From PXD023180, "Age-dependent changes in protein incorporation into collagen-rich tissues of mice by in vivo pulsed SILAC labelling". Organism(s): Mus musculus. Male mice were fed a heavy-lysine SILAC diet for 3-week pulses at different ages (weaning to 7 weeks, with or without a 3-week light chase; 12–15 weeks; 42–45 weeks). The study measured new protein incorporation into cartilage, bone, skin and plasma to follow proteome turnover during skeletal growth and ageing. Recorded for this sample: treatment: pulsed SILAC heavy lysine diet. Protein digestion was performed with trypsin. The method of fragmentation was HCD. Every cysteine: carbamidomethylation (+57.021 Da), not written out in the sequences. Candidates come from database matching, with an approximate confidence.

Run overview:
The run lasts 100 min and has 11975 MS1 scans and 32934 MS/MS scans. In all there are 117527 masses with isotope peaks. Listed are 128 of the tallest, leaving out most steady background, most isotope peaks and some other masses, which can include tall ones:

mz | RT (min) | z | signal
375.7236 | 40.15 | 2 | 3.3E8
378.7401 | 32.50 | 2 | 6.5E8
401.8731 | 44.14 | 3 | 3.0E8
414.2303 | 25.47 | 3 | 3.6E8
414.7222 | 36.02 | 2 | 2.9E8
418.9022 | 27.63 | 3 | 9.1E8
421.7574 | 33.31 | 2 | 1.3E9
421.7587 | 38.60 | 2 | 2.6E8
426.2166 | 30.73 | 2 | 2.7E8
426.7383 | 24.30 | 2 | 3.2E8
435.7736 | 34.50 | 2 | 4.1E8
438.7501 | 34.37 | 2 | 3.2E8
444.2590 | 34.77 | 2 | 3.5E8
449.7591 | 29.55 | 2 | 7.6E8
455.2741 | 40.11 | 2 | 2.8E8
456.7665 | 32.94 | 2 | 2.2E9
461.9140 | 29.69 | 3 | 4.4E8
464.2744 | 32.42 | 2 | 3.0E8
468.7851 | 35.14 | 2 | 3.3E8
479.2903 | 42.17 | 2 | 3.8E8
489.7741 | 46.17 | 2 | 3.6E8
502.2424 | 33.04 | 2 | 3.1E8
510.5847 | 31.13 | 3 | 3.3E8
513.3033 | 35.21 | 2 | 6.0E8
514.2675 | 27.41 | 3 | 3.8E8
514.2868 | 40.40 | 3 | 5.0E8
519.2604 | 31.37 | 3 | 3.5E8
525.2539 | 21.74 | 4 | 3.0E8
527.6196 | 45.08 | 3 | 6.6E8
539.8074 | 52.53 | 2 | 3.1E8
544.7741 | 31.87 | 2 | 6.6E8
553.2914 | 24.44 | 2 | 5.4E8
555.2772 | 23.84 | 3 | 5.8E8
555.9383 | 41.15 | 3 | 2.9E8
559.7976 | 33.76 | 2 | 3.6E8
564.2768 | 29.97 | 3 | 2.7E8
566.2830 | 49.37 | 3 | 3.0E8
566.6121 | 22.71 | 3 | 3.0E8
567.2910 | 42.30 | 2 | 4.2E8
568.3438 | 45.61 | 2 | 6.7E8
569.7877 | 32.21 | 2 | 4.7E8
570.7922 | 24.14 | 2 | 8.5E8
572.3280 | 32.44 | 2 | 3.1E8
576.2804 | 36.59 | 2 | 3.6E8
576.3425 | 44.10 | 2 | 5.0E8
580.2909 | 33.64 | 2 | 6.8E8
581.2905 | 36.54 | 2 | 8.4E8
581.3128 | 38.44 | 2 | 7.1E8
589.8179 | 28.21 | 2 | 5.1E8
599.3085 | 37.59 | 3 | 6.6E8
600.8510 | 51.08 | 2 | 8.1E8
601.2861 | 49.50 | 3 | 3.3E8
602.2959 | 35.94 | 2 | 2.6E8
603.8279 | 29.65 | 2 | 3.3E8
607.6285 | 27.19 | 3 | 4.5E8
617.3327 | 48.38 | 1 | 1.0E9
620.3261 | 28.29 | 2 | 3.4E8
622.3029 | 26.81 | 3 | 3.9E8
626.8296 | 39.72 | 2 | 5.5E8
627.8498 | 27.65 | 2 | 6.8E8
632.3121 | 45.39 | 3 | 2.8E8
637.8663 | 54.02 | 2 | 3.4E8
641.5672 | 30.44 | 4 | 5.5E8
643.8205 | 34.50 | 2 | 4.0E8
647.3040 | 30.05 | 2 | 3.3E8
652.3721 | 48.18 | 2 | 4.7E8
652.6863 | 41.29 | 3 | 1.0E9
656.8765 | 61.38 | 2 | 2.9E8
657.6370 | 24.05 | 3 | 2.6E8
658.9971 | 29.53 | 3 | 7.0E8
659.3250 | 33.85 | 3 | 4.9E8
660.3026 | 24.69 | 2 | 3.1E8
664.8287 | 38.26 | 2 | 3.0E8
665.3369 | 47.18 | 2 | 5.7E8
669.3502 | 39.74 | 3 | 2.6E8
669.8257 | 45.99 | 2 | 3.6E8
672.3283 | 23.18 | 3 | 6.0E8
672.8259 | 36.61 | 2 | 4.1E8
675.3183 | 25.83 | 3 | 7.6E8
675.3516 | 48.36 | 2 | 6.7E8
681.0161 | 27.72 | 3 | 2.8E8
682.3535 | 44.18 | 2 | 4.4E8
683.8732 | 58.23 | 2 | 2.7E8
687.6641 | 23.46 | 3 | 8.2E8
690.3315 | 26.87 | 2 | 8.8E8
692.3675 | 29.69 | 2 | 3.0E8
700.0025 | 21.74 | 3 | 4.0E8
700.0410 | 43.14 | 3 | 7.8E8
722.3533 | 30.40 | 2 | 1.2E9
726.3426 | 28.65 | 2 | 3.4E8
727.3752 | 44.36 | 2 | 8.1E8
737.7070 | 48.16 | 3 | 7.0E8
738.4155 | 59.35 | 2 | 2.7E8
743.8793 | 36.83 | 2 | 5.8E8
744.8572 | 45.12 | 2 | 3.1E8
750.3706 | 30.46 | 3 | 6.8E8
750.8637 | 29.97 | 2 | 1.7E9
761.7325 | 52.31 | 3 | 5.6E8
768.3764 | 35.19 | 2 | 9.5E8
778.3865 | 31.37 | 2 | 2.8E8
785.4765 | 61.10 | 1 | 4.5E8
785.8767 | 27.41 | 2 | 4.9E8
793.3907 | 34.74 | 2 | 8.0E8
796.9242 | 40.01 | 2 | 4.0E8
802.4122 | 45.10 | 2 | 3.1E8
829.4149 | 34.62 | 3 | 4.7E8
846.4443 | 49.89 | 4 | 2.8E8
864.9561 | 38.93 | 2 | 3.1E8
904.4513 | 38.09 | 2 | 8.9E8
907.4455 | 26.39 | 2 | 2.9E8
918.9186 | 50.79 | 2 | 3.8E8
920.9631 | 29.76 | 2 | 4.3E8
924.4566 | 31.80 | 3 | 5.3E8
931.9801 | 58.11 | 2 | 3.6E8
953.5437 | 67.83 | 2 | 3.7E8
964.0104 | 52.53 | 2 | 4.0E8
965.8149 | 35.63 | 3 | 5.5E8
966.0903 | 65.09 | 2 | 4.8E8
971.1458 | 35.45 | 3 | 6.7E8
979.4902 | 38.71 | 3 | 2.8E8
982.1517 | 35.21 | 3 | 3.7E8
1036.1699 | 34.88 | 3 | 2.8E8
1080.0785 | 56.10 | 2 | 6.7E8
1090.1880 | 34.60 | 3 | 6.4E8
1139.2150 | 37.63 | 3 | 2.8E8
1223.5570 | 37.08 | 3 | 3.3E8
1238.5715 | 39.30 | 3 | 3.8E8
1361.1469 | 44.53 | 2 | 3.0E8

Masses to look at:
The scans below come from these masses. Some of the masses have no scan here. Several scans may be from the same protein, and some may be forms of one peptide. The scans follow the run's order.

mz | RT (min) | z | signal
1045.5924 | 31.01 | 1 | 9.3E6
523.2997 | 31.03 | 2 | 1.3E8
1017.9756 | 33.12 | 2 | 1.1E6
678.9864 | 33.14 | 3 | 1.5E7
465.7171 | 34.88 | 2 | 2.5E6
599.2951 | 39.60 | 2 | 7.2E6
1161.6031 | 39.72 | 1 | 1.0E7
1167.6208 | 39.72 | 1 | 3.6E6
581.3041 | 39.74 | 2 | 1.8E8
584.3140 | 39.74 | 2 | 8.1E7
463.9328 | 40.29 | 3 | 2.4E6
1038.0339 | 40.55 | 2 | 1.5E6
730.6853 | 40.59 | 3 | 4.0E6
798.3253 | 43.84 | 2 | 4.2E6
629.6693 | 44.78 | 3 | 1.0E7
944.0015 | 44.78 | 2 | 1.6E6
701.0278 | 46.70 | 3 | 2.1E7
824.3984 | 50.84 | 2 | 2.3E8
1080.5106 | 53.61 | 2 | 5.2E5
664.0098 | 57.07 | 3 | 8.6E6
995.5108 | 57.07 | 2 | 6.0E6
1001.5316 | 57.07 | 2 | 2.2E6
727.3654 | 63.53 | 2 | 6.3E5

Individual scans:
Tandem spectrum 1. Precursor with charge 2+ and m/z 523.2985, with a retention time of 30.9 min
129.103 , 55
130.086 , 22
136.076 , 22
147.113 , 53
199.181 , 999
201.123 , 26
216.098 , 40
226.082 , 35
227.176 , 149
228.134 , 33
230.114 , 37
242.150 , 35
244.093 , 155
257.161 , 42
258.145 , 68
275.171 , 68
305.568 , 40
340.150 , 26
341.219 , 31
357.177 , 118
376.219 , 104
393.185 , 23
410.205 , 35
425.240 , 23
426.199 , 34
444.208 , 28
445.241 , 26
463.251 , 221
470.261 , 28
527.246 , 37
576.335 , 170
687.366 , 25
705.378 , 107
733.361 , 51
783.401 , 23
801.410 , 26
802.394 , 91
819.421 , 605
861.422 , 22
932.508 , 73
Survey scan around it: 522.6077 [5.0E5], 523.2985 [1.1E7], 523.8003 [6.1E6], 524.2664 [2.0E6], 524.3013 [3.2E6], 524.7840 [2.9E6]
Match: LINELSTQK [0.99]
Annotation: {"y1-H2O": 129.103, "y1-NH3": 130.086, "y1": 147.113, "a2": 199.181, "internal LS": 201.123, "internal NE-CO": 216.098, "internal NE-H2O": 226.082, "b2": 227.176, "internal IN": 228.134, "internal TQ": 230.114, "internal NE": 244.093, "y2-H2O": 257.161, "y2-NH3": 258.145, "y2": 275.171, "b3": 341.219, "internal INE": 357.177, "y3": 376.219, "internal NELS": 444.208, "y4-H2O": 445.241, "y4": 463.251, "b4": 470.261, "y5": 576.335, "y6-H2O": 687.366, "y6": 705.378, "y7-H2O": 801.410, "y7-NH3": 802.394, "y7": 819.421, "y8": 932.508}

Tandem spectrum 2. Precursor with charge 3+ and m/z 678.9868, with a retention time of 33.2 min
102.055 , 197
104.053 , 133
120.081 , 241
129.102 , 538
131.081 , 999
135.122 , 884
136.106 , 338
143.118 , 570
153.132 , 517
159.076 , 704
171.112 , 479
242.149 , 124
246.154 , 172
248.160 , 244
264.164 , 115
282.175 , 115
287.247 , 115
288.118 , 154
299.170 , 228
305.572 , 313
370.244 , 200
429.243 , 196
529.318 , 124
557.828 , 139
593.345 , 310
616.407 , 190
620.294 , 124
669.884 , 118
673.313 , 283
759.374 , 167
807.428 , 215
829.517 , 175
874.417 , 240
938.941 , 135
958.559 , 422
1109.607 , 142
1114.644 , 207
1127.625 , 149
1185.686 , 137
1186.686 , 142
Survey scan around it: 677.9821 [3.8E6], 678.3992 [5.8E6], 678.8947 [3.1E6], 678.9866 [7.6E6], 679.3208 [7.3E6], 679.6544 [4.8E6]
Match: SAETEK(+6)EMANMK(+6)EDFEK(+6) [0.99]
Annotation: {"imm E": 102.055, "imm M": 104.053, "imm F": 120.081, "a2": 131.081, "y1-H2O": 135.122, "y1-NH3": 136.106, "y1": 153.132, "b2": 159.076, "y2-H2O": 264.164, "y2": 282.175, "b3": 288.118, "y3": 429.243, "y5": 673.313, "y12++": 759.374, "y6": 807.428, "y14++": 874.417, "y15++": 938.941}

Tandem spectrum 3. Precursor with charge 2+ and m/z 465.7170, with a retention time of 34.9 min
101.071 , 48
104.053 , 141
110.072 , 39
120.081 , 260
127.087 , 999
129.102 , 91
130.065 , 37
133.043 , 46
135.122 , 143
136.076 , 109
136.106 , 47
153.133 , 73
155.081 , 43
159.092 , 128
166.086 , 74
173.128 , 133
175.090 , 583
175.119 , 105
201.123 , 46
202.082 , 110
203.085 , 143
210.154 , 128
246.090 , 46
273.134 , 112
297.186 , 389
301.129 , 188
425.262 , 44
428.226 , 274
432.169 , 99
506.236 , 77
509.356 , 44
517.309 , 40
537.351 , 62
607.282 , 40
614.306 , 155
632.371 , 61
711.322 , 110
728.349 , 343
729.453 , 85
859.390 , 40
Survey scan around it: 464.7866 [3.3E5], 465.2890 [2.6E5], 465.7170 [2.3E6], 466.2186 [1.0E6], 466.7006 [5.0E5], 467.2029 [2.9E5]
Match: AMNWMSGK(+6) [0.99]
Annotation: {"imm M": 104.053, "y1-H2O": 135.122, "y1-NH3": 136.106, "y1": 153.133, "imm W": 159.092, "a2": 175.090, "b2": 203.085, "y2": 210.154, "internal MN": 246.090, "internal NW-CO": 273.134, "y3": 297.186, "internal NW": 301.129, "y4": 428.226, "internal MNW": 432.169, "y5": 614.306, "y6-NH3": 711.322, "y6": 728.349, "y7": 859.390}

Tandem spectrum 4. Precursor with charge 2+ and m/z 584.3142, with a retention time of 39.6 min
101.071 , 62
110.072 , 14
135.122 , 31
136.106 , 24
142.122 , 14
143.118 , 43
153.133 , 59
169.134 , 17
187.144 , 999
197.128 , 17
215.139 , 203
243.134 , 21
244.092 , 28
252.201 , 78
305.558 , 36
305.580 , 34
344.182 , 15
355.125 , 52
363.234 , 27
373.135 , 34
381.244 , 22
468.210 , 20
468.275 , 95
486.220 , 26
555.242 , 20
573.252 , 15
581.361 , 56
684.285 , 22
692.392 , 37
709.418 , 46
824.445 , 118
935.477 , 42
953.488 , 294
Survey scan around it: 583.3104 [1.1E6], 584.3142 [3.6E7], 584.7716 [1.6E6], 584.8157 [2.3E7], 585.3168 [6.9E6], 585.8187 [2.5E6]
Match: TLEDQLSEVK(+6) [0.99]
Annotation: {"imm Q": 101.071, "y1-H2O": 135.122, "y1-NH3": 136.106, "y1": 153.133, "a2": 187.144, "b2-H2O": 197.128, "b2": 215.139, "internal LE": 243.134, "internal DQ": 244.092, "y2": 252.201, "b3": 344.182, "internal EDQ-H2O": 355.125, "y3-H2O": 363.234, "internal EDQ": 373.135, "y3": 381.244, "y4": 468.275, "internal LEDQ": 486.220, "y5": 581.361, "y6-NH3": 692.392, "y6": 709.418, "y7": 824.445, "y8-H2O": 935.477, "y8": 953.488}

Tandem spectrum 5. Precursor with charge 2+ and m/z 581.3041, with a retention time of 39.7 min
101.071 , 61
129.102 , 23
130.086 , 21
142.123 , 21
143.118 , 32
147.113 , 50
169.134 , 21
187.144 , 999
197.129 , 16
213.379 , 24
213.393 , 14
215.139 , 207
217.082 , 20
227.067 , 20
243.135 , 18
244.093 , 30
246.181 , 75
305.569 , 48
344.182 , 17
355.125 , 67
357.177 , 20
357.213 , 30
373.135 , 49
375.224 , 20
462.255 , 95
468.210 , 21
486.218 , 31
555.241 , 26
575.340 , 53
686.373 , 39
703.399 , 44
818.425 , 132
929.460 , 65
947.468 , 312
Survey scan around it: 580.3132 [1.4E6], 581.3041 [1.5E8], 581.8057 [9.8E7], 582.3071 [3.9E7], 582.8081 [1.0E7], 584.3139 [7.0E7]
Compared with scan 4, the neutral mass is about 6.02 Da lighter. Shared peaks include scan 4's b2 and b3. Shifted by that mass: scan 4's y1 to 147.113, y2 to 246.181, y3 to 375.224, y4 to 462.255, y5 to 575.340.
Match: TLEDQLSEVK [0.99]
Annotation: {"imm Q": 101.071, "y1-H2O": 129.102, "y1-NH3": 130.086, "y1": 147.113, "a2": 187.144, "b2-H2O": 197.129, "b2": 215.139, "internal SE": 217.082, "internal LE": 243.135, "internal DQ": 244.093, "y2": 246.181, "b3": 344.182, "internal EDQ-H2O": 355.125, "internal DQL": 357.177, "y3-H2O": 357.213, "internal EDQ": 373.135, "y3": 375.224, "y4": 462.255, "internal LEDQ": 486.218, "y5": 575.340, "y6-NH3": 686.373, "y6": 703.399, "y7": 818.425, "y8-H2O": 929.460, "y8": 947.468}

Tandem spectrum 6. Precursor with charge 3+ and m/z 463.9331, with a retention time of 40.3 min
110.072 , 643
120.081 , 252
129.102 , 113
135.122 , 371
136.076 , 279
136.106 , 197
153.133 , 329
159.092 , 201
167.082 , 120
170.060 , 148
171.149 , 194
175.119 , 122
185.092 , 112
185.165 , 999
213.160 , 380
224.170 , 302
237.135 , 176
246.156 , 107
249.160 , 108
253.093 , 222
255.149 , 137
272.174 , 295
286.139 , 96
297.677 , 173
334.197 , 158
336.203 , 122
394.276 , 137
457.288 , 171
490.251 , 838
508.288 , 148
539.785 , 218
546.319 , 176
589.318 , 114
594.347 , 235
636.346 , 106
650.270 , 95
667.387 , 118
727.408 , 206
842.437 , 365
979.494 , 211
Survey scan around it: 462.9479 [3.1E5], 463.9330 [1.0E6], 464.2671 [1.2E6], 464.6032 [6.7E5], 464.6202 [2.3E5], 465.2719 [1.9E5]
Match: VLVVHDGFEGLAK(+6) [0.99]
Annotation: {"imm H": 110.072, "imm F": 120.081, "y1-H2O": 135.122, "y1-NH3": 136.106, "y1": 153.133, "a2": 185.165, "b2": 213.160, "y2": 224.170, "internal VH": 237.135, "internal HD": 253.093, "internal VVH": 336.203, "y4": 394.276, "y9++": 490.251, "y10++": 539.785, "y11++": 589.318, "y7": 727.408, "y8": 842.437, "y9": 979.494}

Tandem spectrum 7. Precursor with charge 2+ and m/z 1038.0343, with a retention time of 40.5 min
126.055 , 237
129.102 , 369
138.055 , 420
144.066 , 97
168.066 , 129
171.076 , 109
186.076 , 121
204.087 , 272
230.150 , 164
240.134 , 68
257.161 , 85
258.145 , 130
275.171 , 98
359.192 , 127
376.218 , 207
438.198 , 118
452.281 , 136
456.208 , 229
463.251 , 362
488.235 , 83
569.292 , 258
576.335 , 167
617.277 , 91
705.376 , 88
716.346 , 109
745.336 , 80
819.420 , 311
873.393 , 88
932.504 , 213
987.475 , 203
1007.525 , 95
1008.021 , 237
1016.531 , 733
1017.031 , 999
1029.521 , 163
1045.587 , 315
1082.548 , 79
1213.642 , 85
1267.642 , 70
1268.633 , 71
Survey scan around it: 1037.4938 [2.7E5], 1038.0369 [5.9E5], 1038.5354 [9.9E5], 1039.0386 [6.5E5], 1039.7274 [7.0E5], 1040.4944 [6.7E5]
Compared with scan 1, this peptide measures about 1029.47 Da heavier. The peaks in common include scan 1's y2, y3, y4, y5, y6, y7 and y8.
Match: TKEEEQQR(cit)LINELSTQK [0.90]
Annotation: {"y1-H2O": 129.102, "b2": 230.150, "y2-H2O": 257.161, "y2-NH3": 258.145, "y2": 275.171, "b3": 359.192, "y3": 376.218, "y4": 463.251, "b4": 488.235, "y5": 576.335, "b5": 617.277, "y6": 705.376, "b6": 745.336, "y7": 819.420, "b7": 873.393, "y8": 932.504, "precursor-NH3++": 1029.521, "y9": 1045.587}

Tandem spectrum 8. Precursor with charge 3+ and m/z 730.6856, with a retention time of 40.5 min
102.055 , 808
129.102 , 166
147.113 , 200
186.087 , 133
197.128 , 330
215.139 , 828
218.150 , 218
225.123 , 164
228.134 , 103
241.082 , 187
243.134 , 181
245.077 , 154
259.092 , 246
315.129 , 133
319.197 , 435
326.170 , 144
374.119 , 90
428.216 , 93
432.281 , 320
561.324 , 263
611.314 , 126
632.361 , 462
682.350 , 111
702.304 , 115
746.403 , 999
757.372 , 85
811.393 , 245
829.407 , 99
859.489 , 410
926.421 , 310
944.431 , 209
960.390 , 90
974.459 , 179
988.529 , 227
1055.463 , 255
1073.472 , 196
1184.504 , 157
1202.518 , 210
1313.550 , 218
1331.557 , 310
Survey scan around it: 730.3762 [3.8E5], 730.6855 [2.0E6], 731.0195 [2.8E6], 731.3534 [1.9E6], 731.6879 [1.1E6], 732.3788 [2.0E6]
Match: ELTERAEDEEEINAELTAK [0.99]
Annotation: {"a1": 102.055, "y1-H2O": 129.102, "y1": 147.113, "internal NA": 186.087, "a2": 215.139, "y2": 218.150, "b2-H2O": 225.123, "internal IN": 228.134, "internal EE-H2O": 241.082, "b2": 243.134, "internal ED": 245.077, "internal EE": 259.092, "internal NAE": 315.129, "y3": 319.197, "b3-H2O": 326.170, "internal EDE": 374.119, "internal EINA": 428.216, "y4": 432.281, "y5": 561.324, "b5-H2O": 611.314, "y6": 632.361, "b6-H2O": 682.350, "y7": 746.403, "b7-H2O": 811.393, "b7": 829.407, "y8": 859.489, "b8-H2O": 926.421, "b8": 944.431, "y17++": 974.459, "y9": 988.529, "b9-H2O": 1055.463, "b9": 1073.472, "b10-H2O": 1184.504, "b10": 1202.518, "b11-H2O": 1313.550, "b11": 1331.557}

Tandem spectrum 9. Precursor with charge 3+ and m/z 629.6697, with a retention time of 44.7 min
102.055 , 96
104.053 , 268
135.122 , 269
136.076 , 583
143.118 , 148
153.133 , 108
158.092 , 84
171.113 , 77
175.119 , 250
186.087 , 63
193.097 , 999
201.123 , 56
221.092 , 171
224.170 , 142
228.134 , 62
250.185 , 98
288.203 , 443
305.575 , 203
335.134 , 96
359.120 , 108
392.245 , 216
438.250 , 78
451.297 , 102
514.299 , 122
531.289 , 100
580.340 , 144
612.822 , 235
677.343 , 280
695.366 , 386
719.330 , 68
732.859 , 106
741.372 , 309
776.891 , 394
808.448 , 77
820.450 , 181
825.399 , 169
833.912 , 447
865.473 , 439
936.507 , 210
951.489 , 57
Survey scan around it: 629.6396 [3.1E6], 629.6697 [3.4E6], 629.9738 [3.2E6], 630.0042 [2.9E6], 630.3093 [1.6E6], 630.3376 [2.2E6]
Match: VK(+6)NLTEEMAGLDENIAK(+6) [0.99]
Annotation: {"imm E": 102.055, "imm M": 104.053, "y1-H2O": 135.122, "y1": 153.133, "y2": 224.170, "internal DEN": 359.120, "y4": 451.297, "y5": 580.340, "y6": 695.366, "y7": 808.448, "b7": 820.450, "y8": 865.473, "y9": 936.507, "b8": 951.489}

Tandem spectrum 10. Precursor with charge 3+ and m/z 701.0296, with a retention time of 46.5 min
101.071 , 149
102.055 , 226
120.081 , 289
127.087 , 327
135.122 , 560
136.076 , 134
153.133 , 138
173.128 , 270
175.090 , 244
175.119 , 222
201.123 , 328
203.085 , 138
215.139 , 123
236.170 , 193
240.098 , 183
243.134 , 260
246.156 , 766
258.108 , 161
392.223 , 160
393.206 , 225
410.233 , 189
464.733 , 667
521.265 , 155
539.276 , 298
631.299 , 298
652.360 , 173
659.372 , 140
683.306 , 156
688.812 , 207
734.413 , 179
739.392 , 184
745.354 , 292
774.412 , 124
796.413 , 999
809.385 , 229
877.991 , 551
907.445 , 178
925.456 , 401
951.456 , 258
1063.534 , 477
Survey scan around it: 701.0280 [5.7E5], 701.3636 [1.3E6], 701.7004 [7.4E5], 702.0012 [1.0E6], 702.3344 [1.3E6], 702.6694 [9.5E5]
Match: TK(+6)LEQQVDDLEGSLEQEK(+6) [0.99]
Annotation: {"imm Q": 101.071, "imm E": 102.055, "y1-H2O": 135.122, "y1": 153.133, "b2": 236.170, "y3-H2O": 392.223, "y3-NH3": 393.206, "y3": 410.233, "y4-H2O": 521.265, "y4": 539.276, "y5": 652.360, "b6": 734.413, "y6": 739.392, "y7": 796.413, "y8-H2O": 907.445, "y8": 925.456, "b9": 1063.534}

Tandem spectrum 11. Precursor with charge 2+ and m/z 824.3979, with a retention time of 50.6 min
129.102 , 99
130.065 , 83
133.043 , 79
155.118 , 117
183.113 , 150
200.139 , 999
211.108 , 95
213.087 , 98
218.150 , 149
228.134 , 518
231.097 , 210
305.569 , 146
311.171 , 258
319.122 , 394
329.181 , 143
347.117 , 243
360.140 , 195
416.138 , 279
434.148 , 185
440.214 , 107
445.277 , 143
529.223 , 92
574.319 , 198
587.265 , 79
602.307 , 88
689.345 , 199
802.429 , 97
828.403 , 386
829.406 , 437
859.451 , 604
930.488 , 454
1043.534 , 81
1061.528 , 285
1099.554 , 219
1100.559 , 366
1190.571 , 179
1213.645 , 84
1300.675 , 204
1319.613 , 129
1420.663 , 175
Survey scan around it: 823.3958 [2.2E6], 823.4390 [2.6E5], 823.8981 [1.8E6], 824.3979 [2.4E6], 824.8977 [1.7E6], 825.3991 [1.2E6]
Match: NLTEEMAGLDENIAK [0.99]
Annotation: {"y1-H2O": 129.102, "a2": 200.139, "b2-NH3": 211.108, "internal TE-H2O": 213.087, "y2": 218.150, "b2": 228.134, "internal TE": 231.097, "b3-H2O": 311.171, "b3": 329.181, "internal TEE": 360.140, "b4-H2O": 440.214, "y4": 445.277, "y5": 574.319, "b5": 587.265, "y6": 689.345, "y7": 802.429, "y8": 859.451, "y9": 930.488, "y10": 1061.528, "y11": 1190.571, "y12": 1319.613, "y13": 1420.663}

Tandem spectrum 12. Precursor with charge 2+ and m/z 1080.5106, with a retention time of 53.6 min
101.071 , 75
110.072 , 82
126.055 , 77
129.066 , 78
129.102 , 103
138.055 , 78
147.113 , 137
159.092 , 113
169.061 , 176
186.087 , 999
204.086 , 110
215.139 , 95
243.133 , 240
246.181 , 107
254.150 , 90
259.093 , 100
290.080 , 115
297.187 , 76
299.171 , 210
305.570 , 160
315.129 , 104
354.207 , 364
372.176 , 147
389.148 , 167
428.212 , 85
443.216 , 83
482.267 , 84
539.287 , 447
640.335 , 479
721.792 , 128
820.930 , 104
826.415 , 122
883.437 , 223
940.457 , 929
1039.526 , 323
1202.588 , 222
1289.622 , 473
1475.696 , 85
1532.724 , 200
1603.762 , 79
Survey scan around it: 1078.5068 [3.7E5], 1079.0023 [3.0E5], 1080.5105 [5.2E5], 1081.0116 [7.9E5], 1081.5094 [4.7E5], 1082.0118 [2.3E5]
Match: GQIEEAGWSYVGGWTGQGGSK(+6) [0.99]
Annotation: {"imm Q": 101.071, "internal AG": 129.066, "imm W": 159.092, "b2-NH3": 169.061, "b2": 186.087, "internal IE-CO": 215.139, "internal IE": 243.133, "internal EE": 259.093, "y3": 297.187, "b3": 299.171, "y4": 354.207, "internal IEE": 372.176, "b4": 428.212, "internal IEEA": 443.216, "y5": 482.267, "y6": 539.287, "y7": 640.335, "y8": 826.415, "y9": 883.437, "y10": 940.457, "y11": 1039.526, "y12": 1202.588, "y13": 1289.622, "y14": 1475.696, "y15": 1532.724, "y16": 1603.762}

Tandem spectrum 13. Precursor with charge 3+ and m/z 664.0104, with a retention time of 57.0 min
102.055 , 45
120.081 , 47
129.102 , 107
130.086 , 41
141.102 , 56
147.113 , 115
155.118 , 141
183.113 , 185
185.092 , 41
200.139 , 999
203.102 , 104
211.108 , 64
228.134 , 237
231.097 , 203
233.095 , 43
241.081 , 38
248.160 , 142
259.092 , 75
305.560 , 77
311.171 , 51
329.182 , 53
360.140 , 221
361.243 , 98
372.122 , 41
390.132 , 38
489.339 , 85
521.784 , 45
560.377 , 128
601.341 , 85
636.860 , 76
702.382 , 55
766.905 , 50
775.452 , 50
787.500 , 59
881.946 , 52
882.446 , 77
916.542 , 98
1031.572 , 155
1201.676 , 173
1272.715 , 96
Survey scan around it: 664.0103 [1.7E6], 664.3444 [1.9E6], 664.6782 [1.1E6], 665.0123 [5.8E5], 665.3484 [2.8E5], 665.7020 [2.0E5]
Compared with scan 11, the neutral mass is about 342.23 Da heavier. The peaks in common include scan 11's b2 and b3. Moved by the same mass: that scan's y2 to 560.377 (y5 here), y4 to 787.500 (y7 here), y5 to 916.542 (y8 here), y6 to 1031.572 (y9 here), y8 to 1201.676 (y11 here).
Match: NLTEEMAGLDENIAKLTK [0.99]
Annotation: {"imm E": 102.055, "y1-H2O": 129.102, "y1-NH3": 130.086, "y1": 147.113, "a2": 200.139, "internal TE-CO": 203.102, "b2-NH3": 211.108, "b2": 228.134, "internal TE": 231.097, "internal EE-H2O": 241.081, "y2": 248.160, "internal EE": 259.092, "b3-H2O": 311.171, "b3": 329.182, "internal TEE": 360.140, "y3": 361.243, "internal EEM-H2O": 372.122, "internal EEM": 390.132, "y4": 489.339, "y5": 560.377, "y11++": 601.341, "y12++": 636.860, "y13++": 702.382, "y14++": 766.905, "y7": 787.500, "y16++": 881.946, "y16++ M+1": 882.446, "y8": 916.542, "y9": 1031.572, "y11": 1201.676, "y12": 1272.715}

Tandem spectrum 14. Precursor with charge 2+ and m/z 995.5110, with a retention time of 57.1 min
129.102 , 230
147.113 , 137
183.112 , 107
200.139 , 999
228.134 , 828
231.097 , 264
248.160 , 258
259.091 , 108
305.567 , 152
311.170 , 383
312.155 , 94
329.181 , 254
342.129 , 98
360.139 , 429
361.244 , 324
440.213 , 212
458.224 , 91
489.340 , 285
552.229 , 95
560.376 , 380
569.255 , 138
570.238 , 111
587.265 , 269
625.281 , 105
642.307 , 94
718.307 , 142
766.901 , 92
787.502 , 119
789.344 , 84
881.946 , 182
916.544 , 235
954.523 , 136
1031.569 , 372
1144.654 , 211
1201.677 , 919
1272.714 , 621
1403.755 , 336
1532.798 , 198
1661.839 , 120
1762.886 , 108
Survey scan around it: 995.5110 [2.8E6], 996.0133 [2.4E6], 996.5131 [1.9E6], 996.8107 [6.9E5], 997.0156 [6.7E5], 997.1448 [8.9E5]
The same neutral mass as scan 13, at another charge and at about the same time. Shared peaks include scan 13's y5, y7, y8, y9, y11, y12, y14++ and y16++.
Match: NLTEEMAGLDENIAKLTK [0.99]
Annotation: {"y1-H2O": 129.102, "y1": 147.113, "a2": 200.139, "b2": 228.134, "internal TE": 231.097, "y2": 248.160, "internal EE": 259.091, "b3-H2O": 311.170, "b3-NH3": 312.155, "b3": 329.181, "internal TEE-H2O": 342.129, "internal TEE": 360.139, "y3": 361.244, "b4-H2O": 440.213, "b4": 458.224, "y4": 489.340, "y5": 560.376, "b5-H2O": 569.255, "b5-NH3": 570.238, "b5": 587.265, "b6": 718.307, "y14++": 766.901, "y7": 787.502, "b7": 789.344, "y16++": 881.946, "y8": 916.544, "y9": 1031.569, "y10": 1144.654, "y11": 1201.677, "y12": 1272.714, "y13": 1403.755, "y14": 1532.798, "y15": 1661.839, "y16": 1762.886}

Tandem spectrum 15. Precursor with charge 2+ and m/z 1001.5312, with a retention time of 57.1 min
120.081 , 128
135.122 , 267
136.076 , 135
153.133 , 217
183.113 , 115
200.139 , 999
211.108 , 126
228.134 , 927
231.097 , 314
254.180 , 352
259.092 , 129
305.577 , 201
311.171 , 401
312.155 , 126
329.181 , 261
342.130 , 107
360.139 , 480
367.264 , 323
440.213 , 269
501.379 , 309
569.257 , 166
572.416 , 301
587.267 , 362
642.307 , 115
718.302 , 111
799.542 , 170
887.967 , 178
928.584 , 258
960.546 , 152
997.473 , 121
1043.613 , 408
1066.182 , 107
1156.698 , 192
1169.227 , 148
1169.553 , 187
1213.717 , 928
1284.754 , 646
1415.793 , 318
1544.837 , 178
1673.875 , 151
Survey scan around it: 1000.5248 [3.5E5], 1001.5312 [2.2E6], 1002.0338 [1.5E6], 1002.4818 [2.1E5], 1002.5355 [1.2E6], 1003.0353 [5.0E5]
Against scan 13, this peptide measures about 12.04 Da heavier. Shared peaks include scan 13's b2 and b3. Moved by the same mass: scan 13's y4 to 501.379, y5 to 572.416, y7 to 799.542, y8 to 928.584, y9 to 1043.613.
Match: NLTEEMAGLDENIAK(+6)LTK(+6) [0.99]
Annotation: {"y1-H2O": 135.122, "y1": 153.133, "a2": 200.139, "b2-NH3": 211.108, "b2": 228.134, "internal TE": 231.097, "y2": 254.180, "internal EE": 259.092, "b3-H2O": 311.171, "b3-NH3": 312.155, "b3": 329.181, "internal TEE-H2O": 342.130, "internal TEE": 360.139, "y3": 367.264, "b4-H2O": 440.213, "y4": 501.379, "b5-H2O": 569.257, "y5": 572.416, "b5": 587.267, "b6": 718.302, "y7": 799.542, "y16++": 887.967, "y8": 928.584, "y9": 1043.613, "y10": 1156.698, "y11": 1213.717, "y12": 1284.754, "y13": 1415.793, "y14": 1544.837, "y15": 1673.875}

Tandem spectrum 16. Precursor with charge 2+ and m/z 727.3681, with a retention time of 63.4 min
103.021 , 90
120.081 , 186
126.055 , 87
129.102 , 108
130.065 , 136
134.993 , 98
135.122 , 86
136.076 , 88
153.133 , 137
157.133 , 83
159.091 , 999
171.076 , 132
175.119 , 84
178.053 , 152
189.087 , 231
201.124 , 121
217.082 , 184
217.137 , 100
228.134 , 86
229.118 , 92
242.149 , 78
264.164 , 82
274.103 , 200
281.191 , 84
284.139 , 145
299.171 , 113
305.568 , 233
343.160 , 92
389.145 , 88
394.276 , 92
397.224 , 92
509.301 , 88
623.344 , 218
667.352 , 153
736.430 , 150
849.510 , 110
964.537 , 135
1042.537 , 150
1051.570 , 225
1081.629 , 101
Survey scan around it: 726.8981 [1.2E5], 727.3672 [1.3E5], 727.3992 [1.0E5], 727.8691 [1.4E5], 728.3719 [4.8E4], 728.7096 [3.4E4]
Match: SEWSDLLNDLQK(+6) [0.99]
Annotation: {"y1-H2O": 135.122, "y1": 153.133, "imm W": 159.091, "a2": 189.087, "internal DL-CO": 201.124, "b2": 217.082, "internal LN": 228.134, "internal DL": 229.118, "internal LQ": 242.149, "y2-NH3": 264.164, "y2": 281.191, "internal LND": 343.160, "internal WSD": 389.145, "y3": 394.276, "y4": 509.301, "y5": 623.344, "y6": 736.430, "y7": 849.510, "y8": 964.537, "y9": 1051.570}

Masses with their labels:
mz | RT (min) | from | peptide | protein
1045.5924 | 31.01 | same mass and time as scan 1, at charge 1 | LINELSTQK | Myh4
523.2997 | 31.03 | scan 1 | LINELSTQK | Myh4
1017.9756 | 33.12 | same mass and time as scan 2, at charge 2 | SAETEK(+6)EMANMK(+6)EDFEK(+6) | Myh4
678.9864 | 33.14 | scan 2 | SAETEK(+6)EMANMK(+6)EDFEK(+6) | Myh4
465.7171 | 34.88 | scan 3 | AMNWMSGK(+6) | Pfkm
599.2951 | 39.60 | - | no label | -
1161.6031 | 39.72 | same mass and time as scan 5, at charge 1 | TLEDQLSEVK | Myh4
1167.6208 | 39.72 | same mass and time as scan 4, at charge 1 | TLEDQLSEVK(+6) | Myh4
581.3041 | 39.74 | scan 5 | TLEDQLSEVK | Myh4
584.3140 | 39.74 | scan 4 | TLEDQLSEVK(+6) | Myh4
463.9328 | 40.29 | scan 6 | VLVVHDGFEGLAK(+6) | Pfkm
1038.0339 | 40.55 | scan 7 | TKEEEQQR(cit)LINELSTQK | Myh4
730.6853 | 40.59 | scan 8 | ELTERAEDEEEINAELTAK | Myh4
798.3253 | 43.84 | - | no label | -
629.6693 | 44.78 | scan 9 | VK(+6)NLTEEMAGLDENIAK(+6) | Myh4 (or a close relative)
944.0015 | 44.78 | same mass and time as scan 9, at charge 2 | VK(+6)NLTEEMAGLDENIAK(+6) | Myh4 (or a close relative)
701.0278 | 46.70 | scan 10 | TK(+6)LEQQVDDLEGSLEQEK(+6) | Myh4 (or a close relative)
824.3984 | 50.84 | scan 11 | NLTEEMAGLDENIAK | Myh4 (or a close relative)
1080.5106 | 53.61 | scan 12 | GQIEEAGWSYVGGWTGQGGSK(+6) | Pfkm
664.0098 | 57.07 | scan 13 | NLTEEMAGLDENIAKLTK | Myh4 (or a close relative)
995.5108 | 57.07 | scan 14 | NLTEEMAGLDENIAKLTK | Myh4 (or a close relative)
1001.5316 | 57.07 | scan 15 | NLTEEMAGLDENIAK(+6)LTK(+6) | Myh4 (or a close relative)
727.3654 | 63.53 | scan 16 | SEWSDLLNDLQK(+6) | Pfkm

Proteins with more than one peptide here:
- Scans 1, 2, 4, 5, 7, 8, 9, 10, 11, 13, 14 and 15: 9 peptides of Myosin-4 (Myh4, Q5SX39). These scans cover residues 846-862, 925-943, 979-998, 1029-1046 and 1255-1281 of its 1939 residues. 4 of the peptides could also come from a close relative.
- Scans 3, 6, 12 and 16: 4 peptides of ATP-dependent 6-phosphofructokinase, muscle type (Pfkm, P47857). These scans cover residues 130-141, 433-466 and 683-690 of its 780 residues.